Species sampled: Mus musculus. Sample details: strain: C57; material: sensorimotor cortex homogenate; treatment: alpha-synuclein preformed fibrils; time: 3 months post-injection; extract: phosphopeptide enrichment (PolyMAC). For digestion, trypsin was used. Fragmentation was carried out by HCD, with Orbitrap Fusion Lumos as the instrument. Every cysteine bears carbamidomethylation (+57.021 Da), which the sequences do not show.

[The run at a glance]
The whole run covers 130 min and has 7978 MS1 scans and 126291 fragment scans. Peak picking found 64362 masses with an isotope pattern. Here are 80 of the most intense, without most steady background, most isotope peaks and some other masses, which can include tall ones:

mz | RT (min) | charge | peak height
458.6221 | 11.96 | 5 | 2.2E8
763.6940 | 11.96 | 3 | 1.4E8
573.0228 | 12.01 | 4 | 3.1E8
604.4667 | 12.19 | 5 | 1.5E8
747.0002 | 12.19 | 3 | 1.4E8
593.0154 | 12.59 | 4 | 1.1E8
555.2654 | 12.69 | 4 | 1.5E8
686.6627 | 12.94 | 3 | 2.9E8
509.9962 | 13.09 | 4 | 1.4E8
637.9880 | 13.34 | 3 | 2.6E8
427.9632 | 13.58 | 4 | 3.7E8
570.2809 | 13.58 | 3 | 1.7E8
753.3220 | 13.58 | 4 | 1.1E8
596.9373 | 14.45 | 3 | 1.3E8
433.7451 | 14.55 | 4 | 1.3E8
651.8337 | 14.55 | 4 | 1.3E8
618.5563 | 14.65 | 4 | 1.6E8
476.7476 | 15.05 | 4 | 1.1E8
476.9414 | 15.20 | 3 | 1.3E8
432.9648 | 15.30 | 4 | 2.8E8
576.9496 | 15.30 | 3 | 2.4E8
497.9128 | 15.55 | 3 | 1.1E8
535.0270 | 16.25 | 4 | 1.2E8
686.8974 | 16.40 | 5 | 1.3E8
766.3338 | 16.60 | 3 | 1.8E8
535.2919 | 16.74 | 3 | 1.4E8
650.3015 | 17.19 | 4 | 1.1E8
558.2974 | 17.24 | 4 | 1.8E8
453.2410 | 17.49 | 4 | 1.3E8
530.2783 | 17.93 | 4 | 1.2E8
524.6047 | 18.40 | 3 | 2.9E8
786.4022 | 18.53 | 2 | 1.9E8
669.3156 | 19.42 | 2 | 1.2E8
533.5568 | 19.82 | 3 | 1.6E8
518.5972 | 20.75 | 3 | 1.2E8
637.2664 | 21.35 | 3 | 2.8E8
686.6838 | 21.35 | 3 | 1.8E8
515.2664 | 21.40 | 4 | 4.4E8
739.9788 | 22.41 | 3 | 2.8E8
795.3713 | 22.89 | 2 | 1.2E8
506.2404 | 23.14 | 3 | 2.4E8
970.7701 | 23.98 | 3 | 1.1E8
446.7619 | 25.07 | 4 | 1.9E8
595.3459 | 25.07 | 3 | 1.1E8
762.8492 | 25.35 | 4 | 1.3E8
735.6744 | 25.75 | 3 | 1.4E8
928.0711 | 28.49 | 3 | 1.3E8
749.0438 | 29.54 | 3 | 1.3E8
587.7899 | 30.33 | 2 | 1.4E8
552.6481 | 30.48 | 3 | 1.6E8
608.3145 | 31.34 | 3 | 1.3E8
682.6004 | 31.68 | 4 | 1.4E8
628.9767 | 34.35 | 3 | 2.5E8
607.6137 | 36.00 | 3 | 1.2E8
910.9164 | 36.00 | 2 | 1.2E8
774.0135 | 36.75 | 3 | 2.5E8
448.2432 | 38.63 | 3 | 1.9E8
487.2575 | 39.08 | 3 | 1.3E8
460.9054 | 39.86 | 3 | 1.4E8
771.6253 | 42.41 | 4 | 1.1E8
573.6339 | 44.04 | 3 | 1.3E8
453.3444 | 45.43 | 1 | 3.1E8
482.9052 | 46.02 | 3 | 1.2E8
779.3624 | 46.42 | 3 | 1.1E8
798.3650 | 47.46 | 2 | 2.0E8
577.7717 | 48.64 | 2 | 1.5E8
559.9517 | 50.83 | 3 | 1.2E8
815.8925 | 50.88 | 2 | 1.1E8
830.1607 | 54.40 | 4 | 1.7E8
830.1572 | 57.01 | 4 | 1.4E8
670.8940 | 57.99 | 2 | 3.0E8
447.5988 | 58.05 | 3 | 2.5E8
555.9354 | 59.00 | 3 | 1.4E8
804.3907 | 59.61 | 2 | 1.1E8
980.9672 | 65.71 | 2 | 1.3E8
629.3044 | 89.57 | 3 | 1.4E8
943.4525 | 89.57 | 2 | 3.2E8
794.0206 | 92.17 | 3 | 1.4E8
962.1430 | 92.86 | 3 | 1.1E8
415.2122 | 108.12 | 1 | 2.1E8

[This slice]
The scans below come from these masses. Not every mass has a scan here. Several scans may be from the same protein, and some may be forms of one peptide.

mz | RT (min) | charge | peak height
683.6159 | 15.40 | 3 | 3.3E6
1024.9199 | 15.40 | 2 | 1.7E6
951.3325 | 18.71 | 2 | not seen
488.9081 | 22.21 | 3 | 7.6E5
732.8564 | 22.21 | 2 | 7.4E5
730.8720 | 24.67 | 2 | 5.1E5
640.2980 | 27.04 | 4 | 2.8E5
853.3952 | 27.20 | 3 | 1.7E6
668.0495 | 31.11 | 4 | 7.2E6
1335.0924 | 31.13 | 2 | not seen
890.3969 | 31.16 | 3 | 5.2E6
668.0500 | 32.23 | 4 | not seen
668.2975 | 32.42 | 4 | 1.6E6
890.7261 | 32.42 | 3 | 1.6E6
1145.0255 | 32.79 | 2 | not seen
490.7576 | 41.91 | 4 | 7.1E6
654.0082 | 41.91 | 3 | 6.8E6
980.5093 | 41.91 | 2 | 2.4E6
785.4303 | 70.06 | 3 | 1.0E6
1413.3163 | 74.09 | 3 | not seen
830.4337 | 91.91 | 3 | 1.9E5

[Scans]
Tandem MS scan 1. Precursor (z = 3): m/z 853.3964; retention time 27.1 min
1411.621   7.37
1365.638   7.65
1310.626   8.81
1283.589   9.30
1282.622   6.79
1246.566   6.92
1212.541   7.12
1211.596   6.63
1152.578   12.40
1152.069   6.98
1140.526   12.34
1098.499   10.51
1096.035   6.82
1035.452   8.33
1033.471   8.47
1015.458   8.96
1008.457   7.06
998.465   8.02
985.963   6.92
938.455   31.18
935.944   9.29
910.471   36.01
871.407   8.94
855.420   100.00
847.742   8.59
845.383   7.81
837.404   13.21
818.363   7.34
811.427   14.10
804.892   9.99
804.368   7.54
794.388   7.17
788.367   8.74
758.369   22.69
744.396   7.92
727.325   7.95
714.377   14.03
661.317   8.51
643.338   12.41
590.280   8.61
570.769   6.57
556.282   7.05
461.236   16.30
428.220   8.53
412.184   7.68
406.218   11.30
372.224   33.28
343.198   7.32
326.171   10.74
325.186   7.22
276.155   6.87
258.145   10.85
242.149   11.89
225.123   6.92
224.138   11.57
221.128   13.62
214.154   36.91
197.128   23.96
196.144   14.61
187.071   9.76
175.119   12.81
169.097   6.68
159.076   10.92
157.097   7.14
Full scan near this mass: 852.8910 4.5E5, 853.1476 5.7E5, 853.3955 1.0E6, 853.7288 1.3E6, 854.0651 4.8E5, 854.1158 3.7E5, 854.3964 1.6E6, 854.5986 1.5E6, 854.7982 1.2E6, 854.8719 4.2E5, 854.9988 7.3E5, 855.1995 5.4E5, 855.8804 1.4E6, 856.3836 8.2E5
Interpretation: QLTFTAEDSGKESKT[+79.9663]PPAEGQEK
Conf.: high
Also possible: QLTFTAEDSGKES[+79.9663]KTPPAEGQEK (very low)
Localization is not certain.
Protein: Translin-associated protein X (Tsnax, Q9QZE7)
Peaks accounted for (top candidate):
1411.621   7.37 unknown
1365.638   7.65 unknown
1310.626   8.81 unknown
1283.589   9.30 unknown
1282.622   6.79 y12-98
1246.566   6.92 unknown
1212.541   7.12 unknown
1211.596   6.63 unknown
1152.578   12.40 unknown
1152.069   6.98 unknown
1140.526   12.34 unknown
1098.499   10.51 unknown
1096.035   6.82 unknown
1035.452   8.33 unknown
1033.471   8.47 unknown
1015.458   8.96 unknown
1008.457   7.06 unknown
998.465   8.02 unknown
985.963   6.92 y19-98^2
938.455   31.18 y9-98
935.944   9.29 unknown
910.471   36.01 unknown
871.407   8.94 unknown
855.420   100.00 y8
847.742   8.59 unknown
845.383   7.81 unknown
837.404   13.21 y8-18
818.363   7.34 y15-17^2
811.427   14.10 unknown
804.892   9.99 unknown
804.368   7.54 unknown
794.388   7.17 unknown
788.367   8.74 unknown
758.369   22.69 y7
744.396   7.92 unknown
727.325   7.95 unknown
714.377   14.03 unknown
661.317   8.51 y6
643.338   12.41 unknown
590.280   8.61 y5
570.769   6.57 unknown
556.282   7.05 unknown
461.236   16.30 y4
428.220   8.53 y8^2
412.184   7.68 unknown
406.218   11.30 unknown
372.224   33.28 unknown
343.198   7.32 b3
326.171   10.74 b3-17
325.186   7.22 b3-18
276.155   6.87 y2
258.145   10.85 y2-18
242.149   11.89 b2
225.123   6.92 b2-17
224.138   11.57 b2-18
221.128   13.62 unknown
214.154   36.91 a2
197.128   23.96 unknown
196.144   14.61 unknown
187.071   9.76 int EG
175.119   12.81 unknown
169.097   6.68 int PA
159.076   10.92 int EG-28
157.097   7.14 unknown

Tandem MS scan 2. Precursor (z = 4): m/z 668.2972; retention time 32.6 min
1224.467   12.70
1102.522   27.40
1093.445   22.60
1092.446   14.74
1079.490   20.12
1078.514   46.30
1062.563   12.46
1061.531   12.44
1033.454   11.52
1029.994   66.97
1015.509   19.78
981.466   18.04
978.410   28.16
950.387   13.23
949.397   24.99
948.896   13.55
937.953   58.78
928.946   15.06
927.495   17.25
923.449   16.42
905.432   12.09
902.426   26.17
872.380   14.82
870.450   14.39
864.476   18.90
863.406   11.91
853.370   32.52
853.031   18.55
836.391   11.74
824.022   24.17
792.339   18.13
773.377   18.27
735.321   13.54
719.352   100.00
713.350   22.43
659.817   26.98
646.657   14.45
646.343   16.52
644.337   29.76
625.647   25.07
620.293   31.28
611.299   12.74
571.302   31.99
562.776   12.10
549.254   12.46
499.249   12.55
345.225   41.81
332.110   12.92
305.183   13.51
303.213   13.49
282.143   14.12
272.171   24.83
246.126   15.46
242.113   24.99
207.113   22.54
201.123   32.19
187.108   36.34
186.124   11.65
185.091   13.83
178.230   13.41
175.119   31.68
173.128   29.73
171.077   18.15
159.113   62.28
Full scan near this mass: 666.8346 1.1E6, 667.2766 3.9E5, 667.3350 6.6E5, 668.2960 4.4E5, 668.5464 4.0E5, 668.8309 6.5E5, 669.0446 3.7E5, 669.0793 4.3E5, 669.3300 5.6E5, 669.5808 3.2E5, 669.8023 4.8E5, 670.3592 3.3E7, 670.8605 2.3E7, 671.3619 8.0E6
Interpretation: LSTDDLKTEEEGKMDGEGN[+0.9840]AEDGTK
Conf.: very high
Protein: Sodium channel regulatory subunit beta-2 (Scn2b, Q56A07)
Peaks accounted for:
1224.467   12.70 y12
1102.522   27.40 unknown
1093.445   22.60 y11
1092.446   14.74 unknown
1079.490   20.12 unknown
1078.514   46.30 unknown
1062.563   12.46 unknown
1061.531   12.44 unknown
1033.454   11.52 unknown
1029.994   66.97 unknown
1015.509   19.78 unknown
981.466   18.04 unknown
978.410   28.16 y10
950.387   13.23 unknown
949.397   24.99 y18^2
948.896   13.55 unknown
937.953   58.78 unknown
928.946   15.06 unknown
927.495   17.25 unknown
923.449   16.42 unknown
905.432   12.09 unknown
902.426   26.17 unknown
872.380   14.82 unknown
870.450   14.39 unknown
864.476   18.90 unknown
863.406   11.91 unknown
853.370   32.52 y24^3 13C
853.031   18.55 y24^3
836.391   11.74 unknown
824.022   24.17 y23^3
792.339   18.13 y8
773.377   18.27 unknown
735.321   13.54 y7
719.352   100.00 unknown
713.350   22.43 unknown
659.817   26.98 b12^2
646.657   14.45 unknown
646.343   16.52 unknown
644.337   29.76 unknown
625.647   25.07 unknown
620.293   31.28 y6
611.299   12.74 unknown
571.302   31.99 unknown
562.776   12.10 unknown
549.254   12.46 y5
499.249   12.55 unknown
345.225   41.81 unknown
332.110   12.92 int TDD
305.183   13.51 y3
303.213   13.49 unknown
282.143   14.12 unknown
272.171   24.83 unknown
246.126   15.46 unknown
242.113   24.99 unknown
207.113   22.54 unknown
201.123   32.19 b2
187.108   36.34 unknown
186.124   11.65 unknown
185.091   13.83 unknown
178.230   13.41 unknown
175.119   31.68 unknown
173.128   29.73 a2
171.077   18.15 unknown
159.113   62.28 unknown

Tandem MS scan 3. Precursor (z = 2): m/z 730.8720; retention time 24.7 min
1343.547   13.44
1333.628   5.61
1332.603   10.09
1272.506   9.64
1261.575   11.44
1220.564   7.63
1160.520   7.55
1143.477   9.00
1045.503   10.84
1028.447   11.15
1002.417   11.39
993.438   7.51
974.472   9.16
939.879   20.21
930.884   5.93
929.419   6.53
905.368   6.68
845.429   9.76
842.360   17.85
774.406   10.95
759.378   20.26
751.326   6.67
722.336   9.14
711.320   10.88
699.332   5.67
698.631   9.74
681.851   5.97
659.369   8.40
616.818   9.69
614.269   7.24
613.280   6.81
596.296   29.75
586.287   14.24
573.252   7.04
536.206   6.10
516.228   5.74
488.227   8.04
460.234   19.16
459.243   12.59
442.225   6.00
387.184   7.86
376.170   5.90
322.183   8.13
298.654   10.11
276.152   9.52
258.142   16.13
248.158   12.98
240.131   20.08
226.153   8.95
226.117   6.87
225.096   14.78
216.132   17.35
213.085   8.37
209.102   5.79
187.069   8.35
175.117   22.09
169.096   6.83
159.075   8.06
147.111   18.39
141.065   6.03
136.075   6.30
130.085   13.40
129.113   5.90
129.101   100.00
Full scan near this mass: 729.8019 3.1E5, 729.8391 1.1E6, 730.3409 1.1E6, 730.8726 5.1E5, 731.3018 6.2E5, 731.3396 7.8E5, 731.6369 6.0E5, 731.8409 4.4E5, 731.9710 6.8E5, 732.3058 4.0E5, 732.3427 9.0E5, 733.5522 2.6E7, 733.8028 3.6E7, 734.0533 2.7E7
Interpretation: KATDAEADVASLNR
Conf.: low
Protein: Tropomyosin alpha-1 chain (Tpm1, P58771) (or a close relative), if the peptide is right
Peaks accounted for:
1343.547   13.44 unknown
1333.628   5.61 unknown
1332.603   10.09 unknown
1272.506   9.64 unknown
1261.575   11.44 unknown
1220.564   7.63 unknown
1160.520   7.55 unknown
1143.477   9.00 unknown
1045.503   10.84 unknown
1028.447   11.15 unknown
1002.417   11.39 unknown
993.438   7.51 unknown
974.472   9.16 y9
939.879   20.21 unknown
930.884   5.93 unknown
929.419   6.53 unknown
905.368   6.68 unknown
845.429   9.76 unknown
842.360   17.85 unknown
774.406   10.95 y7
759.378   20.26 unknown
751.326   6.67 unknown
722.336   9.14 unknown
711.320   10.88 unknown
699.332   5.67 unknown
698.631   9.74 unknown
681.851   5.97 unknown
659.369   8.40 unknown
616.818   9.69 unknown
614.269   7.24 unknown
613.280   6.81 unknown
596.296   29.75 unknown
586.287   14.24 unknown
573.252   7.04 unknown
536.206   6.10 unknown
516.228   5.74 unknown
488.227   8.04 unknown
460.234   19.16 unknown
459.243   12.59 unknown
442.225   6.00 unknown
387.184   7.86 unknown
376.170   5.90 unknown
322.183   8.13 unknown
298.654   10.11 unknown
276.152   9.52 unknown
258.142   16.13 unknown
248.158   12.98 unknown
240.131   20.08 unknown
226.153   8.95 unknown
226.117   6.87 unknown
225.096   14.78 unknown
216.132   17.35 unknown
213.085   8.37 unknown
209.102   5.79 unknown
187.069   8.35 unknown
175.117   22.09 y1
169.096   6.83 unknown
159.075   8.06 unknown
147.111   18.39 unknown
141.065   6.03 unknown
136.075   6.30 unknown
130.085   13.40 unknown
129.113   5.90 imm(R)
129.101   100.00 unknown

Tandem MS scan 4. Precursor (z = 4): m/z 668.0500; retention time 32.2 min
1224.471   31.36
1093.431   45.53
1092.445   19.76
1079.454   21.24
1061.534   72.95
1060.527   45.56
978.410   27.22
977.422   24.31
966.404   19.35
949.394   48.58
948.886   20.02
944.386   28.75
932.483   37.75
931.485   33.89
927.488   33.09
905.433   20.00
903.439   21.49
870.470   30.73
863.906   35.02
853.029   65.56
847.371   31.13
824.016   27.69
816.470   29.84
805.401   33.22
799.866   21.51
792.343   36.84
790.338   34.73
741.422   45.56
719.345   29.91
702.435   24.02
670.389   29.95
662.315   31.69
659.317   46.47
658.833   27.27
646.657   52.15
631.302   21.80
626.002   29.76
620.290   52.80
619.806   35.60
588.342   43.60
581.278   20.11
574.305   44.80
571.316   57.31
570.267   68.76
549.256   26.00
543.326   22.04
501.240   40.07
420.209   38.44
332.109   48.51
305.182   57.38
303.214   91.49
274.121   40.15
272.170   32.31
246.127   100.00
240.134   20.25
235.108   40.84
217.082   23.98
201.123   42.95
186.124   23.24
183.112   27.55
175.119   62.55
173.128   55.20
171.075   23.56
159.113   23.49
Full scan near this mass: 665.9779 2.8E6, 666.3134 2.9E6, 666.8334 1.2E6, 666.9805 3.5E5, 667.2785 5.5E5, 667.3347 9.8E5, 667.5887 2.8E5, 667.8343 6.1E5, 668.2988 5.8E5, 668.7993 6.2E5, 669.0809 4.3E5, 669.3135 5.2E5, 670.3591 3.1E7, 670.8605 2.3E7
Relative to scan 2, this peptide measures about 0.99 Da lighter. Shared peaks include scan 2's b2, y3, y5 and y6. Moved by the same mass, divided by the ion's charge: that scan's y10 to 977.422, y11 to 1092.445, y18^2 to 948.886.
Interpretation: LSTDDLKTEEEGKMDGEGNAEDGTK
Conf.: high
Protein: Sodium channel regulatory subunit beta-2 (Scn2b, Q56A07)
Peaks accounted for:
1224.471   31.36 unknown
1093.431   45.53 unknown
1092.445   19.76 y11
1079.454   21.24 unknown
1061.534   72.95 unknown
1060.527   45.56 unknown
978.410   27.22 unknown
977.422   24.31 y10
966.404   19.35 unknown
949.394   48.58 unknown
948.886   20.02 y18^2
944.386   28.75 unknown
932.483   37.75 unknown
931.485   33.89 unknown
927.488   33.09 unknown
905.433   20.00 unknown
903.439   21.49 unknown
870.470   30.73 unknown
863.906   35.02 unknown
853.029   65.56 unknown
847.371   31.13 unknown
824.016   27.69 unknown
816.470   29.84 unknown
805.401   33.22 unknown
799.866   21.51 unknown
792.343   36.84 unknown
790.338   34.73 unknown
741.422   45.56 unknown
719.345   29.91 unknown
702.435   24.02 unknown
670.389   29.95 unknown
662.315   31.69 unknown
659.317   46.47 unknown
658.833   27.27 unknown
646.657   52.15 unknown
631.302   21.80 b11^2
626.002   29.76 unknown
620.290   52.80 y6
619.806   35.60 unknown
588.342   43.60 unknown
581.278   20.11 unknown
574.305   44.80 unknown
571.316   57.31 unknown
570.267   68.76 unknown
549.256   26.00 y5
543.326   22.04 unknown
501.240   40.07 unknown
420.209   38.44 y4
332.109   48.51 unknown
305.182   57.38 y3
303.214   91.49 unknown
274.121   40.15 unknown
272.170   32.31 unknown
246.127   100.00 unknown
240.134   20.25 unknown
235.108   40.84 unknown
217.082   23.98 unknown
201.123   42.95 b2
186.124   23.24 unknown
183.112   27.55 b2-18
175.119   62.55 unknown
173.128   55.20 a2
171.075   23.56 unknown
159.113   23.49 unknown

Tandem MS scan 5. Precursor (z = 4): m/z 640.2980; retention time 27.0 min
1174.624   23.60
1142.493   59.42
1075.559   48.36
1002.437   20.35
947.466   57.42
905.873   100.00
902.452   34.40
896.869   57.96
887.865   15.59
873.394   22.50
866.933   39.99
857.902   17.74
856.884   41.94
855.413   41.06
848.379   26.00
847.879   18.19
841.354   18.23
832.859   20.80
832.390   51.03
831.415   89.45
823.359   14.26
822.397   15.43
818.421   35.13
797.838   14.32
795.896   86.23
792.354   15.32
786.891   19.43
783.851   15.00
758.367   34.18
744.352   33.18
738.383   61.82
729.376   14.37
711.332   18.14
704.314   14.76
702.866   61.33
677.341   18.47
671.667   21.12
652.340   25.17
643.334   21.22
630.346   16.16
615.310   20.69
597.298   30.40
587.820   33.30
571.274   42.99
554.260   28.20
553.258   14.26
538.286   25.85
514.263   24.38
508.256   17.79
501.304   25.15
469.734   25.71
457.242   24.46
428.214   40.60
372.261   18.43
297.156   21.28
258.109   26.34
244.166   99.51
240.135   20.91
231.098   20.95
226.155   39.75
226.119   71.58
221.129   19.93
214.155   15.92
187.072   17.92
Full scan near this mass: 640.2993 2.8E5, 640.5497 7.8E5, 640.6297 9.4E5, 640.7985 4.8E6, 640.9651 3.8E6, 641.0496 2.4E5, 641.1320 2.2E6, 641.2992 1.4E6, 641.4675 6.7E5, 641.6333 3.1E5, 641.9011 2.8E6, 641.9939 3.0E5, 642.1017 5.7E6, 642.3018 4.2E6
Interpretation: QLTFT[+79.9663]AEDSGKESKTPPAEGQEK
Conf.: very low
Also possible: QLT[+79.9663]FTAEDSGKESKTPPAEGQEK (very low); QLTFTAEDSGKESKT[+79.9663]PPAEGQEK (very low)
Localization is not certain.
Protein: Translin-associated protein X (Tsnax, Q9QZE7), if the peptide is right
Peaks accounted for (top candidate):
1174.624   23.60 unknown
1142.493   59.42 unknown
1075.559   48.36 unknown
1002.437   20.35 unknown
947.466   57.42 unknown
905.873   100.00 unknown
902.452   34.40 unknown
896.869   57.96 unknown
887.865   15.59 unknown
873.394   22.50 unknown
866.933   39.99 unknown
857.902   17.74 unknown
856.884   41.94 unknown
855.413   41.06 y8
848.379   26.00 unknown
847.879   18.19 unknown
841.354   18.23 unknown
832.859   20.80 unknown
832.390   51.03 unknown
831.415   89.45 unknown
823.359   14.26 unknown
822.397   15.43 unknown
818.421   35.13 unknown
797.838   14.32 unknown
795.896   86.23 unknown
792.354   15.32 unknown
786.891   19.43 y15^2
783.851   15.00 unknown
758.367   34.18 y7
744.352   33.18 unknown
738.383   61.82 unknown
729.376   14.37 unknown
711.332   18.14 unknown
704.314   14.76 unknown
702.866   61.33 unknown
677.341   18.47 unknown
671.667   21.12 unknown
652.340   25.17 unknown
643.334   21.22 unknown
630.346   16.16 unknown
615.310   20.69 unknown
597.298   30.40 unknown
587.820   33.30 unknown
571.274   42.99 unknown
554.260   28.20 unknown
553.258   14.26 unknown
538.286   25.85 unknown
514.263   24.38 unknown
508.256   17.79 unknown
501.304   25.15 unknown
469.734   25.71 y9-18^2
457.242   24.46 unknown
428.214   40.60 y8^2
372.261   18.43 unknown
297.156   21.28 unknown
258.109   26.34 unknown
244.166   99.51 unknown
240.135   20.91 unknown
231.098   20.95 unknown
226.155   39.75 unknown
226.119   71.58 unknown
221.129   19.93 unknown
214.155   15.92 a2
187.072   17.92 unknown

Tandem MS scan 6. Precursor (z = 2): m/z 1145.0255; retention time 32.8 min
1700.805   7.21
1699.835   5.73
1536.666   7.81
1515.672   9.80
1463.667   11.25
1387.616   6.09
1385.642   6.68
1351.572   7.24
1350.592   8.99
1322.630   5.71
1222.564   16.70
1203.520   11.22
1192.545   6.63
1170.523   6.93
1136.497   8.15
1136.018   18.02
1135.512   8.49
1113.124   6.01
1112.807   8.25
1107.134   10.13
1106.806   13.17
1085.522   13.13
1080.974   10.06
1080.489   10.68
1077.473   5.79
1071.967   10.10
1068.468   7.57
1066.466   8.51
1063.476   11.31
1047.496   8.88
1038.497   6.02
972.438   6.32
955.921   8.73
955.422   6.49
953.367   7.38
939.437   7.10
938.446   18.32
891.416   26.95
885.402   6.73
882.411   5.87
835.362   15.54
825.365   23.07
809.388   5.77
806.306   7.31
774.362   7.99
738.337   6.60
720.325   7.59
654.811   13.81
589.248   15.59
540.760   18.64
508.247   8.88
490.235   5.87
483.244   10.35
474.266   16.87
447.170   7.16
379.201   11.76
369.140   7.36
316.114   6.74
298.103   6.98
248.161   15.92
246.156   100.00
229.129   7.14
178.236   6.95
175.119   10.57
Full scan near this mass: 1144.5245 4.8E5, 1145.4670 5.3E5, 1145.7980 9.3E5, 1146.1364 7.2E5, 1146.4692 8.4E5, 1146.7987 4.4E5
Interpretation: KSEEDGKEYHFISTEEMTK with an M+1 precursor
Conf.: very high
Protein: 55 kDa erythrocyte membrane protein (Mpp1, P70290)
Peaks accounted for:
1700.805   7.21 unknown
1699.835   5.73 unknown
1536.666   7.81 unknown
1515.672   9.80 unknown
1463.667   11.25 b12
1387.616   6.09 unknown
1385.642   6.68 y11
1351.572   7.24 unknown
1350.592   8.99 b11
1322.630   5.71 unknown
1222.564   16.70 y10
1203.520   11.22 b10
1192.545   6.63 unknown
1170.523   6.93 unknown
1136.497   8.15 unknown
1136.018   18.02 precursor-17^2
1135.512   8.49 precursor-18^2
1113.124   6.01 unknown
1112.807   8.25 unknown
1107.134   10.13 unknown
1106.806   13.17 unknown
1085.522   13.13 y9
1080.974   10.06 unknown
1080.489   10.68 y18^2
1077.473   5.79 unknown
1071.967   10.10 y18-17^2
1068.468   7.57 unknown
1066.466   8.51 b9
1063.476   11.31 unknown
1047.496   8.88 unknown
1038.497   6.02 unknown
972.438   6.32 y16^2
955.921   8.73 b16^2 13C
955.422   6.49 b16^2
953.367   7.38 unknown
939.437   7.10 unknown
938.446   18.32 y8
891.416   26.95 unknown
885.402   6.73 b8-18
882.411   5.87 unknown
835.362   15.54 unknown
825.365   23.07 y7
809.388   5.77 unknown
806.306   7.31 unknown
774.362   7.99 b7
738.337   6.60 y6
720.325   7.59 y6-18
654.811   13.81 unknown
589.248   15.59 b5
540.760   18.64 unknown
508.247   8.88 y4
490.235   5.87 y4-18
483.244   10.35 unknown
474.266   16.87 unknown
447.170   7.16 int STEE
379.201   11.76 y3
369.140   7.36 unknown
316.114   6.74 unknown
298.103   6.98 unknown
248.161   15.92 y2
246.156   100.00 unknown
229.129   7.14 unknown
178.236   6.95 unknown
175.119   10.57 unknown

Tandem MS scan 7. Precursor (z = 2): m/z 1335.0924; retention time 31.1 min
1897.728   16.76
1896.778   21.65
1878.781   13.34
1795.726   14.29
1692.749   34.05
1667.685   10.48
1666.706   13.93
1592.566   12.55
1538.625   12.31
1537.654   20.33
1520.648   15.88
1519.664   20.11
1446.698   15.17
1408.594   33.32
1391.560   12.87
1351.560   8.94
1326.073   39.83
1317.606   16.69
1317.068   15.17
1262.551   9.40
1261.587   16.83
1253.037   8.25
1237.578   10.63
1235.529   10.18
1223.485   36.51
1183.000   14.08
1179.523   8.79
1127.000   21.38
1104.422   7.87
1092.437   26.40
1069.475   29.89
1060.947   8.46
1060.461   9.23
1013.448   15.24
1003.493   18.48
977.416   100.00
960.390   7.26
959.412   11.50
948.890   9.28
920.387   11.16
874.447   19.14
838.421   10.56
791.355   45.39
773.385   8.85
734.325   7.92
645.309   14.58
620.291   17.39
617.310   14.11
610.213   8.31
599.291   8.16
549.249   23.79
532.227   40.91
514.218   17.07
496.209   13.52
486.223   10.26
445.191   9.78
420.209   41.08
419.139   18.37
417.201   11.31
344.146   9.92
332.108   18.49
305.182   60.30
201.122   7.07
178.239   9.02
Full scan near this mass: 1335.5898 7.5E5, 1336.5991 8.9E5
The same neutral mass as scan 4, in a different charge state. Recurring here: scan 4's b2, y3, y4, y5, y6, y10, y11 and y18^2.
Interpretation: LSTDDLKTEEEGKMDGEGNAEDGTK
Conf.: very high
Protein: Sodium channel regulatory subunit beta-2 (Scn2b, Q56A07)
Peaks accounted for:
1897.728   16.76 unknown
1896.778   21.65 y18
1878.781   13.34 y18-18
1795.726   14.29 y17
1692.749   34.05 b15
1667.685   10.48 unknown
1666.706   13.93 y16
1592.566   12.55 unknown
1538.625   12.31 unknown
1537.654   20.33 y15
1520.648   15.88 unknown
1519.664   20.11 unknown
1446.698   15.17 b13
1408.594   33.32 y14
1391.560   12.87 y14-17
1351.560   8.94 y13
1326.073   39.83 precursor-18^2
1317.606   16.69 unknown
1317.068   15.17 unknown
1262.551   9.40 unknown
1261.587   16.83 b11
1253.037   8.25 b24-18^2
1237.578   10.63 unknown
1235.529   10.18 unknown
1223.485   36.51 y12
1183.000   14.08 b22^2
1179.523   8.79 unknown
1127.000   21.38 y21^2
1104.422   7.87 unknown
1092.437   26.40 y11
1069.475   29.89 y20^2
1060.947   8.46 b20^2
1060.461   9.23 y20-18^2
1013.448   15.24 unknown
1003.493   18.48 b9
977.416   100.00 y10
960.390   7.26 y10-17
959.412   11.50 y10-18
948.890   9.28 y18^2
920.387   11.16 y9
874.447   19.14 b8
838.421   10.56 unknown
791.355   45.39 y8
773.385   8.85 unknown
734.325   7.92 y7
645.309   14.58 b6
620.291   17.39 y6
617.310   14.11 a6
610.213   8.31 unknown
599.291   8.16 unknown
549.249   23.79 y5
532.227   40.91 b5
514.218   17.07 b5-18
496.209   13.52 unknown
486.223   10.26 unknown
445.191   9.78 int TDDL
420.209   41.08 y4
419.139   18.37 int STDD
417.201   11.31 b4
344.146   9.92 int DDL
332.108   18.49 int TDD
305.182   60.30 y3
201.122   7.07 b2
178.239   9.02 unknown

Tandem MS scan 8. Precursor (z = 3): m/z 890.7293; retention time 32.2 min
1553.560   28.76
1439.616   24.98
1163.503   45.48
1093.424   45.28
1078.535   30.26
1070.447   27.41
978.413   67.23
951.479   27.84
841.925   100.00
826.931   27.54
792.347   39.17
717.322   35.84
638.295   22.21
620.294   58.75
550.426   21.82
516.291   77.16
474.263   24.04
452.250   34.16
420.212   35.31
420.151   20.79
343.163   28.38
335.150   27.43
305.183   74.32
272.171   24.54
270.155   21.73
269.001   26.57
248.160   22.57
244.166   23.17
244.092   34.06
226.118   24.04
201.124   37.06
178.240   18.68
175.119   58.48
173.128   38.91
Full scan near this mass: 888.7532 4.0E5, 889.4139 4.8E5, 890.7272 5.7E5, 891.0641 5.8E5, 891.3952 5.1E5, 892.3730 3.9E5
Same neutral mass as scan 2, in a different charge state and at about the same time. The peaks in common include that scan's b2, y3, y6, y8, y10 and y11.
Interpretation: LSTDDLKTEEEGKMDGEGN[+0.9840]AEDGTK
Conf.: high
Protein: Sodium channel regulatory subunit beta-2 (Scn2b, Q56A07)
Peaks accounted for:
1553.560   28.76 unknown
1439.616   24.98 unknown
1163.503   45.48 unknown
1093.424   45.28 y11
1078.535   30.26 unknown
1070.447   27.41 unknown
978.413   67.23 y10
951.479   27.84 unknown
841.925   100.00 unknown
826.931   27.54 unknown
792.347   39.17 y8
717.322   35.84 unknown
638.295   22.21 unknown
620.294   58.75 y6
550.426   21.82 unknown
516.291   77.16 unknown
474.263   24.04 unknown
452.250   34.16 unknown
420.212   35.31 y4
420.151   20.79 unknown
343.163   28.38 unknown
335.150   27.43 unknown
305.183   74.32 y3
272.171   24.54 unknown
270.155   21.73 unknown
269.001   26.57 unknown
248.160   22.57 y2
244.166   23.17 unknown
244.092   34.06 int GEG
226.118   24.04 unknown
201.124   37.06 b2
178.240   18.68 unknown
175.119   58.48 unknown
173.128   38.91 a2

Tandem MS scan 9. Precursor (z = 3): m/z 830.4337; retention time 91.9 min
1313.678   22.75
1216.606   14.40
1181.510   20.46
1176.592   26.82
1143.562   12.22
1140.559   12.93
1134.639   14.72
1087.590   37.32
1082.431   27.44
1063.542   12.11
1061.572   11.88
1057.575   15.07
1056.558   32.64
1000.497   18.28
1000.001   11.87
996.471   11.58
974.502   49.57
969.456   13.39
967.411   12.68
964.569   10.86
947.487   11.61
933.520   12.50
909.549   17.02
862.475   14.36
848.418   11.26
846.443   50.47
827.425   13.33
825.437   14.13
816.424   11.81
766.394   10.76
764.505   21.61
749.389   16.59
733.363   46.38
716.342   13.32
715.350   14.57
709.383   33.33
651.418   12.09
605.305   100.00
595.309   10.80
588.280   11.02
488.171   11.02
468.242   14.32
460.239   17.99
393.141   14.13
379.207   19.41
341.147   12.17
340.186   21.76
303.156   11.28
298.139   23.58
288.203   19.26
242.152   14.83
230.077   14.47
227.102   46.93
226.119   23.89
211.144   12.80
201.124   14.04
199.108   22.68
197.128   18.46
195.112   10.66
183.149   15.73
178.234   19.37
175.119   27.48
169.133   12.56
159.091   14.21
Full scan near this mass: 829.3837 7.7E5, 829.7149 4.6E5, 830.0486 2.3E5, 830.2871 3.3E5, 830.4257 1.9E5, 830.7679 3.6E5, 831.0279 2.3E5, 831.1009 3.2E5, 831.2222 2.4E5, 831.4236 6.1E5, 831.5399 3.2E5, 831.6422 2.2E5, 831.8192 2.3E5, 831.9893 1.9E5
Interpretation: KVS[+79.9663]LLQIAENPELQLQPEGFR
Conf.: very high
Protein: Kelch domain-containing protein 7A (Klhdc7a, A2APT9)
Peaks accounted for:
1313.678   22.75 y11
1216.606   14.40 unknown
1181.510   20.46 unknown
1176.592   26.82 b10
1143.562   12.22 unknown
1140.559   12.93 unknown
1134.639   14.72 unknown
1087.590   37.32 y9
1082.431   27.44 unknown
1063.542   12.11 unknown
1061.572   11.88 unknown
1057.575   15.07 unknown
1056.558   32.64 unknown
1000.497   18.28 unknown
1000.001   11.87 unknown
996.471   11.58 unknown
974.502   49.57 y8
969.456   13.39 unknown
967.411   12.68 unknown
964.569   10.86 b9-98
947.487   11.61 unknown
933.520   12.50 b8
909.549   17.02 unknown
862.475   14.36 b7
848.418   11.26 unknown
846.443   50.47 y7
827.425   13.33 unknown
825.437   14.13 unknown
816.424   11.81 unknown
766.394   10.76 unknown
764.505   21.61 b7-98
749.389   16.59 b6
733.363   46.38 y6
716.342   13.32 y6-17
715.350   14.57 y6-18
709.383   33.33 int PELQLQ
651.418   12.09 b6-98
605.305   100.00 y5
595.309   10.80 unknown
588.280   11.02 y5-17
488.171   11.02 unknown
468.242   14.32 int PELQ
460.239   17.99 unknown
393.141   14.13 unknown
379.207   19.41 y3
341.147   12.17 int ENP
340.186   21.76 int PEL
303.156   11.28 y5^2
298.139   23.58 unknown
288.203   19.26 unknown
242.152   14.83 unknown
230.077   14.47 unknown
227.102   46.93 int PE
226.119   23.89 int QP
211.144   12.80 b2-17
201.124   14.04 unknown
199.108   22.68 int PE-28
197.128   18.46 unknown
195.112   10.66 unknown
183.149   15.73 unknown
178.234   19.37 unknown
175.119   27.48 y1
169.133   12.56 unknown
159.091   14.21 unknown

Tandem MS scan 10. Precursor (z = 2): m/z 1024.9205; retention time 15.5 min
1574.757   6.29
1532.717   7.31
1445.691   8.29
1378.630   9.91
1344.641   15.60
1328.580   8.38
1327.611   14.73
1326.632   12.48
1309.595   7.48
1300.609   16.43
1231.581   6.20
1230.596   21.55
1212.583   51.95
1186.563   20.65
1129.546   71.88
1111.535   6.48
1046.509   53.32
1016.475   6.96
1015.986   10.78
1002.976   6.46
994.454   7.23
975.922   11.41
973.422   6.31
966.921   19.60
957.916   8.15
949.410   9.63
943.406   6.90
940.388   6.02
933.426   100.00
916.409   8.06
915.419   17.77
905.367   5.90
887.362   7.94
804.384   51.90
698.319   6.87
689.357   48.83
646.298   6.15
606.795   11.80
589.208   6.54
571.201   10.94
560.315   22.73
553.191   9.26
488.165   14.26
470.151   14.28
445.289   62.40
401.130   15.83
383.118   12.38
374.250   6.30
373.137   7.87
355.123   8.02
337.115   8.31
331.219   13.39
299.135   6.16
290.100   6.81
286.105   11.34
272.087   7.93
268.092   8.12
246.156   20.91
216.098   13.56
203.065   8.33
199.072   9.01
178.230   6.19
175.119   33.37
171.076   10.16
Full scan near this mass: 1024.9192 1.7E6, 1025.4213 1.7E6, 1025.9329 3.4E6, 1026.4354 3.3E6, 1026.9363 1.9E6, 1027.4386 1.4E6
Interpretation: ESSDSTNTT[+79.9663]IEDEDAKAR
Conf.: high
Also possible: ESSDSTNT[+79.9663]TIEDEDAKAR (very low)
Localization is not certain.
Protein: Calcium/calmodulin-dependent protein kinase type II subunit beta (Camk2b, P28652)
Peaks accounted for (top candidate):
1574.757   6.29 unknown
1532.717   7.31 y14-98
1445.691   8.29 y13-98
1378.630   9.91 unknown
1344.641   15.60 y12-98
1328.580   8.38 y11
1327.611   14.73 unknown
1326.632   12.48 unknown
1309.595   7.48 unknown
1300.609   16.43 unknown
1231.581   6.20 unknown
1230.596   21.55 y11-98
1212.583   51.95 unknown
1186.563   20.65 unknown
1129.546   71.88 y10-98
1111.535   6.48 unknown
1046.509   53.32 y9
1016.475   6.96 unknown
1015.986   10.78 unknown
1002.976   6.46 unknown
994.454   7.23 unknown
975.922   11.41 precursor-98^2
973.422   6.31 unknown
966.921   19.60 unknown
957.916   8.15 unknown
949.410   9.63 unknown
943.406   6.90 unknown
940.388   6.02 unknown
933.426   100.00 y8
916.409   8.06 unknown
915.419   17.77 y8-18
905.367   5.90 unknown
887.362   7.94 unknown
804.384   51.90 y7
698.319   6.87 unknown
689.357   48.83 y6
646.298   6.15 unknown
606.795   11.80 unknown
589.208   6.54 b6-18
571.201   10.94 unknown
560.315   22.73 y5
553.191   9.26 unknown
488.165   14.26 b5-18
470.151   14.28 unknown
445.289   62.40 y4
401.130   15.83 b4-18
383.118   12.38 unknown
374.250   6.30 y3
373.137   7.87 unknown
355.123   8.02 unknown
337.115   8.31 unknown
331.219   13.39 unknown
299.135   6.16 unknown
290.100   6.81 int SSD
286.105   11.34 b3-18
272.087   7.93 int SSD-18
268.092   8.12 unknown
246.156   20.91 y2
216.098   13.56 int TN
203.065   8.33 int SD
199.072   9.01 b2-18
178.230   6.19 unknown
175.119   33.37 y1
171.076   10.16 unknown

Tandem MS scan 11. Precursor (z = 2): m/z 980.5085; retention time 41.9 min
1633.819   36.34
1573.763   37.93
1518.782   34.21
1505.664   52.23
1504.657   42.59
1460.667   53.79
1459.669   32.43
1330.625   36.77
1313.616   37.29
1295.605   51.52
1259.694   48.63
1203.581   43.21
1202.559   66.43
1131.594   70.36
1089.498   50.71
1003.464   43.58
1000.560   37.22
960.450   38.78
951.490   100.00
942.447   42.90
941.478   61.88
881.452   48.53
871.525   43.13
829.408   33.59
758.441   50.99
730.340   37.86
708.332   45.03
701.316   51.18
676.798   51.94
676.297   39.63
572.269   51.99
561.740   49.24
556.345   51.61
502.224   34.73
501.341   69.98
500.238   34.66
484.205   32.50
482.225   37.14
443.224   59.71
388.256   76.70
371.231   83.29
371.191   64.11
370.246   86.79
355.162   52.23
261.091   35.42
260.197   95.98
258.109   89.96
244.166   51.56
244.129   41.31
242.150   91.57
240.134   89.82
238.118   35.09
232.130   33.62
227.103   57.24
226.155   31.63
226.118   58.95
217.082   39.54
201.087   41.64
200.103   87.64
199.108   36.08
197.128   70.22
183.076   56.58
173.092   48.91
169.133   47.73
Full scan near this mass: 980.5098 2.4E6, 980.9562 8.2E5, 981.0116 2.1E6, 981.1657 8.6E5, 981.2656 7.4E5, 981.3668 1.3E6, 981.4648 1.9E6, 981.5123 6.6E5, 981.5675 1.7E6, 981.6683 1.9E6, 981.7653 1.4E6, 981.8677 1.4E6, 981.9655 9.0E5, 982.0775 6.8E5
Interpretation: AQKDEEKMEIQEIQLK
Conf.: very high
Protein: Tropomyosin alpha-1 chain (Tpm1, P58771)
Peaks accounted for:
1633.819   36.34 unknown
1573.763   37.93 unknown
1518.782   34.21 unknown
1505.664   52.23 unknown
1504.657   42.59 unknown
1460.667   53.79 b12 13C
1459.669   32.43 b12
1330.625   36.77 b11
1313.616   37.29 b11-17
1295.605   51.52 unknown
1259.694   48.63 y10
1203.581   43.21 unknown
1202.559   66.43 b10
1131.594   70.36 y9
1089.498   50.71 b9
1003.464   43.58 unknown
1000.560   37.22 y8
960.450   38.78 b8
951.490   100.00 unknown
942.447   42.90 b8-18
941.478   61.88 unknown
881.452   48.53 unknown
871.525   43.13 y7
829.408   33.59 b7
758.441   50.99 y6
730.340   37.86 b12^2
708.332   45.03 unknown
701.316   51.18 b6
676.798   51.94 unknown
676.297   39.63 unknown
572.269   51.99 b5
561.740   49.24 unknown
556.345   51.61 unknown
502.224   34.73 unknown
501.341   69.98 y4
500.238   34.66 int EIQE
484.205   32.50 unknown
482.225   37.14 unknown
443.224   59.71 b4
388.256   76.70 y3
371.231   83.29 y3-17
371.191   64.11 int EIQ
370.246   86.79 y3-18
355.162   52.23 unknown
261.091   35.42 unknown
260.197   95.98 y2
258.109   89.96 unknown
244.166   51.56 unknown
244.129   41.31 unknown
242.150   91.57 unknown
240.134   89.82 unknown
238.118   35.09 unknown
232.130   33.62 unknown
227.103   57.24 unknown
226.155   31.63 unknown
226.118   58.95 unknown
217.082   39.54 unknown
201.087   41.64 unknown
200.103   87.64 b2
199.108   36.08 unknown
197.128   70.22 unknown
183.076   56.58 b2-17
173.092   48.91 unknown
169.133   47.73 unknown

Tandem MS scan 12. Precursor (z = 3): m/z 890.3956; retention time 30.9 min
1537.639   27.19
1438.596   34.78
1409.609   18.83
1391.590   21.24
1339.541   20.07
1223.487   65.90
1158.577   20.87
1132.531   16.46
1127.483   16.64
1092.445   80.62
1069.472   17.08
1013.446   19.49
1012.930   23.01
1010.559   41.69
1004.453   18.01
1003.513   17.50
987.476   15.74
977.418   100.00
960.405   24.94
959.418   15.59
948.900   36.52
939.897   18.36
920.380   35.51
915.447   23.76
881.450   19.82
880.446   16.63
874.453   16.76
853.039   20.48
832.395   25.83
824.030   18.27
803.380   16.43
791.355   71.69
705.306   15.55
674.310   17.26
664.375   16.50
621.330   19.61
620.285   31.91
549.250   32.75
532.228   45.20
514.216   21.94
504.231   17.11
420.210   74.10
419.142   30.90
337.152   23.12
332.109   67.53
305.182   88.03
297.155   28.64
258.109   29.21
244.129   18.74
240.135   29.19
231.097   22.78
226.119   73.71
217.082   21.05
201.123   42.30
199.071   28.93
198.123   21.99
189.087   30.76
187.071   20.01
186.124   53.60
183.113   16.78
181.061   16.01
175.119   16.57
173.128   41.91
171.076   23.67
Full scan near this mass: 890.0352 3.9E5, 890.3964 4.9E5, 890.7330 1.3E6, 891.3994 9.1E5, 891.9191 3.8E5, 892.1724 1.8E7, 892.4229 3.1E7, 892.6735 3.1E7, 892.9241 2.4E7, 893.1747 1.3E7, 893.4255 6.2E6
The same neutral mass as scan 7, at another charge and at about the same time. The peaks in common include scan 7's y8, y9, y10, y11, y12, y15, y18^2 and y20^2.
Interpretation: LSTDDLKTEEEGKMDGEGNAEDGTK
Conf.: very high
Protein: Sodium channel regulatory subunit beta-2 (Scn2b, Q56A07)
Peaks accounted for:
1537.639   27.19 y15
1438.596   34.78 unknown
1409.609   18.83 unknown
1391.590   21.24 y14-17
1339.541   20.07 unknown
1223.487   65.90 y12
1158.577   20.87 unknown
1132.531   16.46 b10
1127.483   16.64 unknown
1092.445   80.62 y11
1069.472   17.08 y20^2
1013.446   19.49 unknown
1012.930   23.01 y19^2
1010.559   41.69 unknown
1004.453   18.01 unknown
1003.513   17.50 b9
987.476   15.74 unknown
977.418   100.00 y10
960.405   24.94 y10-17
959.418   15.59 y10-18
948.900   36.52 y18^2
939.897   18.36 y18-18^2
920.380   35.51 y9
915.447   23.76 unknown
881.450   19.82 unknown
880.446   16.63 unknown
874.453   16.76 b8
853.039   20.48 unknown
832.395   25.83 unknown
824.030   18.27 unknown
803.380   16.43 unknown
791.355   71.69 y8
705.306   15.55 unknown
674.310   17.26 unknown
664.375   16.50 unknown
621.330   19.61 unknown
620.285   31.91 y6
549.250   32.75 y5
532.228   45.20 b5
514.216   21.94 b5-18
504.231   17.11 a5
420.210   74.10 y4
419.142   30.90 int STDD
337.152   23.12 unknown
332.109   67.53 int TDD
305.182   88.03 y3
297.155   28.64 unknown
258.109   29.21 unknown
244.129   18.74 unknown
240.135   29.19 unknown
231.097   22.78 int TE
226.119   73.71 unknown
217.082   21.05 int TD
201.123   42.30 b2
199.071   28.93 int TD-18
198.123   21.99 unknown
189.087   30.76 int ST
187.071   20.01 int EG
186.124   53.60 int GK
183.113   16.78 b2-18
181.061   16.01 unknown
175.119   16.57 unknown
173.128   41.91 a2
171.076   23.67 int ST-18

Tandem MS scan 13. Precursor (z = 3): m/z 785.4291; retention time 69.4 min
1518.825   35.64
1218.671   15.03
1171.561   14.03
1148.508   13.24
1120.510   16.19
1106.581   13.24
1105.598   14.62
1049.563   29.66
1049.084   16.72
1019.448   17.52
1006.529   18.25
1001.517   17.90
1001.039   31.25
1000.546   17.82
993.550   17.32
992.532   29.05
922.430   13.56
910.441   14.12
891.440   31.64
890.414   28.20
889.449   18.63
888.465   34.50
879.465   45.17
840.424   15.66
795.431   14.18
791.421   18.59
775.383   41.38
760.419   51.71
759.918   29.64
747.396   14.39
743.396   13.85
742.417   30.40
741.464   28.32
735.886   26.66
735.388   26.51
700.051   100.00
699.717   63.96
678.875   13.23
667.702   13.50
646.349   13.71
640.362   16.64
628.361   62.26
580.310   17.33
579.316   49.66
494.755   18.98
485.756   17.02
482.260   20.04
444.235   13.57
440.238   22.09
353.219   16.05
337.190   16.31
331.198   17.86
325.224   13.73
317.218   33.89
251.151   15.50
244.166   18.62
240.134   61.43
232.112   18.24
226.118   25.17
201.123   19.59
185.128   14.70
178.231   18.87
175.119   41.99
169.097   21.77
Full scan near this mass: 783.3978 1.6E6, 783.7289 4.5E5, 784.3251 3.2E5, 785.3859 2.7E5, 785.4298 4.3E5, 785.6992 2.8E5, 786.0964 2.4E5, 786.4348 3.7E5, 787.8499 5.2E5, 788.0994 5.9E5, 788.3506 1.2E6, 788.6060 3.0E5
Interpretation: GSLPPAALEPQTTVIHNPVDGIK
Conf.: high
Protein: Calcium/calmodulin-dependent protein kinase type II subunit beta (Camk2b, P28652)
Peaks accounted for:
1518.825   35.64 y14
1218.671   15.03 unknown
1171.561   14.03 unknown
1148.508   13.24 unknown
1120.510   16.19 unknown
1106.581   13.24 unknown
1105.598   14.62 y21^2
1049.563   29.66 unknown
1049.084   16.72 y20^2
1019.448   17.52 unknown
1006.529   18.25 unknown
1001.517   17.90 unknown
1001.039   31.25 y19^2 13C
1000.546   17.82 y19^2
993.550   17.32 unknown
992.532   29.05 unknown
922.430   13.56 unknown
910.441   14.12 unknown
891.440   31.64 unknown
890.414   28.20 unknown
889.449   18.63 unknown
888.465   34.50 unknown
879.465   45.17 y8
840.424   15.66 unknown
795.431   14.18 unknown
791.421   18.59 unknown
775.383   41.38 unknown
760.419   51.71 y14^2 13C
759.918   29.64 y14^2
747.396   14.39 unknown
743.396   13.85 unknown
742.417   30.40 y7
741.464   28.32 unknown
735.886   26.66 unknown
735.388   26.51 unknown
700.051   100.00 y20^3 13C
699.717   63.96 y20^3
678.875   13.23 unknown
667.702   13.50 unknown
646.349   13.71 unknown
640.362   16.64 int PQTTVI
628.361   62.26 y6
580.310   17.33 unknown
579.316   49.66 int PPAALE
494.755   18.98 unknown
485.756   17.02 unknown
482.260   20.04 int PAALE
444.235   13.57 unknown
440.238   22.09 y8^2
353.219   16.05 int PAAL
337.190   16.31 b4-18
331.198   17.86 unknown
325.224   13.73 unknown
317.218   33.89 y3
251.151   15.50 unknown
244.166   18.62 unknown
240.134   61.43 b3-18
232.112   18.24 unknown
226.118   25.17 unknown
201.123   19.59 unknown
185.128   14.70 unknown
178.231   18.87 unknown
175.119   41.99 unknown
169.097   21.77 unknown

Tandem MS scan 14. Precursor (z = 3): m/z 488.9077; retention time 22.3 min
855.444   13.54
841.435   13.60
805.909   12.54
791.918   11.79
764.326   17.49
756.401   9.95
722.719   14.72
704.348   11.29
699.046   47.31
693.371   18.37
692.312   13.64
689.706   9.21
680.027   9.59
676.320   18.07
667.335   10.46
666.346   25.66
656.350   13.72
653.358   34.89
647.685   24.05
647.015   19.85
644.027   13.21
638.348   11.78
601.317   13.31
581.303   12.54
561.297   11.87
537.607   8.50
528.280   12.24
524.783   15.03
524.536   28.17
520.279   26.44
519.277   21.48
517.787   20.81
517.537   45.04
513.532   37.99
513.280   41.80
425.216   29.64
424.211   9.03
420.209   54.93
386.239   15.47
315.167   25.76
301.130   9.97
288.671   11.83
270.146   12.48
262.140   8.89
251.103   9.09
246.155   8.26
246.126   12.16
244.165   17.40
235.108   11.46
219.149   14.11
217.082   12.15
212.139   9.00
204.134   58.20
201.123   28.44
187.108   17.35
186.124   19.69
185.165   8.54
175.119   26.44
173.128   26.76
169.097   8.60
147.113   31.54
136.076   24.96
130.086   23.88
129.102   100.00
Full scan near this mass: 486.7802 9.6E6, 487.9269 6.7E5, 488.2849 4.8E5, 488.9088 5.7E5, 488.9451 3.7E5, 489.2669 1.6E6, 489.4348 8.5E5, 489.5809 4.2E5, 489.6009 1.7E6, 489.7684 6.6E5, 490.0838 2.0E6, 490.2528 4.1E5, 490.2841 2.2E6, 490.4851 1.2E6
Interpretation: LSTDDLKTEEEGK
Conf.: high
Protein: Sodium channel regulatory subunit beta-2 (Scn2b, Q56A07)
Peaks accounted for:
855.444   13.54 unknown
841.435   13.60 unknown
805.909   12.54 unknown
791.918   11.79 unknown
764.326   17.49 unknown
756.401   9.95 unknown
722.719   14.72 unknown
704.348   11.29 unknown
699.046   47.31 unknown
693.371   18.37 unknown
692.312   13.64 y6
689.706   9.21 unknown
680.027   9.59 unknown
676.320   18.07 y12^2
667.335   10.46 unknown
666.346   25.66 unknown
656.350   13.72 unknown
653.358   34.89 unknown
647.685   24.05 unknown
647.015   19.85 unknown
644.027   13.21 unknown
638.348   11.78 unknown
601.317   13.31 unknown
581.303   12.54 unknown
561.297   11.87 unknown
537.607   8.50 unknown
528.280   12.24 unknown
524.783   15.03 unknown
524.536   28.17 unknown
520.279   26.44 unknown
519.277   21.48 unknown
517.787   20.81 unknown
517.537   45.04 unknown
513.532   37.99 unknown
513.280   41.80 unknown
425.216   29.64 unknown
424.211   9.03 unknown
420.209   54.93 unknown
386.239   15.47 unknown
315.167   25.76 y3-18
301.130   9.97 unknown
288.671   11.83 unknown
270.146   12.48 unknown
262.140   8.89 unknown
251.103   9.09 unknown
246.155   8.26 unknown
246.126   12.16 unknown
244.165   17.40 unknown
235.108   11.46 unknown
219.149   14.11 unknown
217.082   12.15 unknown
212.139   9.00 unknown
204.134   58.20 y2
201.123   28.44 b2
187.108   17.35 y2-17
186.124   19.69 y2-18
185.165   8.54 unknown
175.119   26.44 unknown
173.128   26.76 a2
169.097   8.60 unknown
147.113   31.54 y1
136.076   24.96 unknown
130.086   23.88 y1-17
129.102   100.00 y1-18

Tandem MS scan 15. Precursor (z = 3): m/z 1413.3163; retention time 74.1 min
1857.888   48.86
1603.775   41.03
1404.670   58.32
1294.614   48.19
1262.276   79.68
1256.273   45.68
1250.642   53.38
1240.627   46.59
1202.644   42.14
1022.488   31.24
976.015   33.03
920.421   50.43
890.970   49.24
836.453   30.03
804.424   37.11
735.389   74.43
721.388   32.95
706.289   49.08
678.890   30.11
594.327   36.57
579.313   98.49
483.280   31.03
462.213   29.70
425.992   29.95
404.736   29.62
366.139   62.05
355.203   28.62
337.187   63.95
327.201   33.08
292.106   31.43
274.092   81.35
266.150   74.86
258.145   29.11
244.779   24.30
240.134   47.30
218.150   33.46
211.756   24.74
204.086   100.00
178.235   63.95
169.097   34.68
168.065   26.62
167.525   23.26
Interpretation: unknown

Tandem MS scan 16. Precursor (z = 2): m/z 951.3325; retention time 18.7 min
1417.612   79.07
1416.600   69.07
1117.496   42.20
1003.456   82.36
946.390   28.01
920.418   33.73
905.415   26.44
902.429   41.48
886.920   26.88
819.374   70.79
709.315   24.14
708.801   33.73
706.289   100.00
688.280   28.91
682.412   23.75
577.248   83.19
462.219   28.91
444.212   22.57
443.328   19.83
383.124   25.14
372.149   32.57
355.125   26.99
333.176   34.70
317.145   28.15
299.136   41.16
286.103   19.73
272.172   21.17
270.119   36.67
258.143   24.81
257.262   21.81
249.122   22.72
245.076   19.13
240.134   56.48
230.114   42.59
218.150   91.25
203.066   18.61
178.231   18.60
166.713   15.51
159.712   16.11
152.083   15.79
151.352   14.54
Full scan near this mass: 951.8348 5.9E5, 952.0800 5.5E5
Interpretation: ESS[+79.9663]DSTNT[+79.9663]TIEDEDAK
Conf.: very low
Also possible: ES[+79.9663]SDSTNT[+79.9663]TIEDEDAK (very low); ESSDS[+79.9663]TNT[+79.9663]TIEDEDAK (very low)
Localization is not certain.
Protein: Calcium/calmodulin-dependent protein kinase type II subunit beta (Camk2b, P28652)
Peaks accounted for (top candidate):
1417.612   79.07 unknown
1416.600   69.07 unknown
1117.496   42.20 y10-98
1003.456   82.36 y9-98
946.390   28.01 unknown
920.418   33.73 y8
905.415   26.44 unknown
902.429   41.48 unknown
886.920   26.88 unknown
819.374   70.79 y7
709.315   24.14 unknown
708.801   33.73 unknown
706.289   100.00 y6
688.280   28.91 y6-18
682.412   23.75 unknown
577.248   83.19 y5
462.219   28.91 y4
444.212   22.57 y4-18
443.328   19.83 unknown
383.124   25.14 unknown
372.149   32.57 unknown
355.125   26.99 unknown
333.176   34.70 y3
317.145   28.15 unknown
299.136   41.16 unknown
286.103   19.73 b3-98
272.172   21.17 unknown
270.119   36.67 unknown
258.143   24.81 unknown
257.262   21.81 unknown
249.122   22.72 unknown
245.076   19.13 int ED
240.134   56.48 unknown
230.114   42.59 unknown
218.150   91.25 y2
203.066   18.61 int DS
178.231   18.60 unknown
166.713   15.51 unknown
159.712   16.11 unknown
152.083   15.79 unknown
151.352   14.54 unknown

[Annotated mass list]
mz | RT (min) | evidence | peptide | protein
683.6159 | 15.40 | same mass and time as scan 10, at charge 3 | ESSDSTNTT[+79.9663]IEDEDAKAR (site uncertain) | Camk2b
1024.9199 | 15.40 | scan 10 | ESSDSTNTT[+79.9663]IEDEDAKAR (site uncertain) | Camk2b
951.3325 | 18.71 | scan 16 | ESS[+79.9663]DSTNT[+79.9663]TIEDEDAK (site uncertain) | Camk2b
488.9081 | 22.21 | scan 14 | LSTDDLKTEEEGK | Scn2b
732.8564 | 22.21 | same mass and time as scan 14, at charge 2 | LSTDDLKTEEEGK | Scn2b
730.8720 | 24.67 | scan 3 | KATDAEADVASLNR (uncertain) | Tpm1 (or a close relative), if the peptide is right
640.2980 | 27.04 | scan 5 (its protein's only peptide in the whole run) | QLTFT[+79.9663]AEDSGKESKTPPAEGQEK (only a guess) | Tsnax, if the peptide is right (rests on one peptide)
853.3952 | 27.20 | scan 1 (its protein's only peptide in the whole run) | QLTFTAEDSGKESKT[+79.9663]PPAEGQEK (site uncertain) | Tsnax (rests on one peptide)
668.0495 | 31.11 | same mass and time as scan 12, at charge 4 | LSTDDLKTEEEGKMDGEGNAEDGTK | Scn2b
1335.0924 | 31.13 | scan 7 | LSTDDLKTEEEGKMDGEGNAEDGTK | Scn2b
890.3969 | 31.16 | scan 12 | LSTDDLKTEEEGKMDGEGNAEDGTK | Scn2b
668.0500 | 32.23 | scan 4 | LSTDDLKTEEEGKMDGEGNAEDGTK | Scn2b
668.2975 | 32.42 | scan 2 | LSTDDLKTEEEGKMDGEGN[+0.9840]AEDGTK | Scn2b
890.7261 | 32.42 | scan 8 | LSTDDLKTEEEGKMDGEGN[+0.9840]AEDGTK | Scn2b
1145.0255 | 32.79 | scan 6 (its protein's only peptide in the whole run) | KSEEDGKEYHFISTEEMTK with an M+1 precursor | Mpp1 (rests on one peptide)
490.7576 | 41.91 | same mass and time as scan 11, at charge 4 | AQKDEEKMEIQEIQLK | Tpm1
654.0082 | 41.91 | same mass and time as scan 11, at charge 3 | AQKDEEKMEIQEIQLK | Tpm1
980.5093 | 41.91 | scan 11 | AQKDEEKMEIQEIQLK | Tpm1
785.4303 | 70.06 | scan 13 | GSLPPAALEPQTTVIHNPVDGIK | Camk2b
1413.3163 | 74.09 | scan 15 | unlabelled | -
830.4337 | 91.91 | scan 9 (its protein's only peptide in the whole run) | KVS[+79.9663]LLQIAENPELQLQPEGFR | Klhdc7a (rests on one peptide)

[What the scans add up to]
- Scans 2, 4, 7, 8, 12 and 14: 2 peptides of Sodium channel regulatory subunit beta-2 (Scn2b, Q56A07). These scans cover residues 191-215 of its 215 residues.
- Scans 10, 13 and 16: 3 peptides of Calcium/calmodulin-dependent protein kinase type II subunit beta (Camk2b, P28652). These scans cover residues 370-410 of its 542 residues.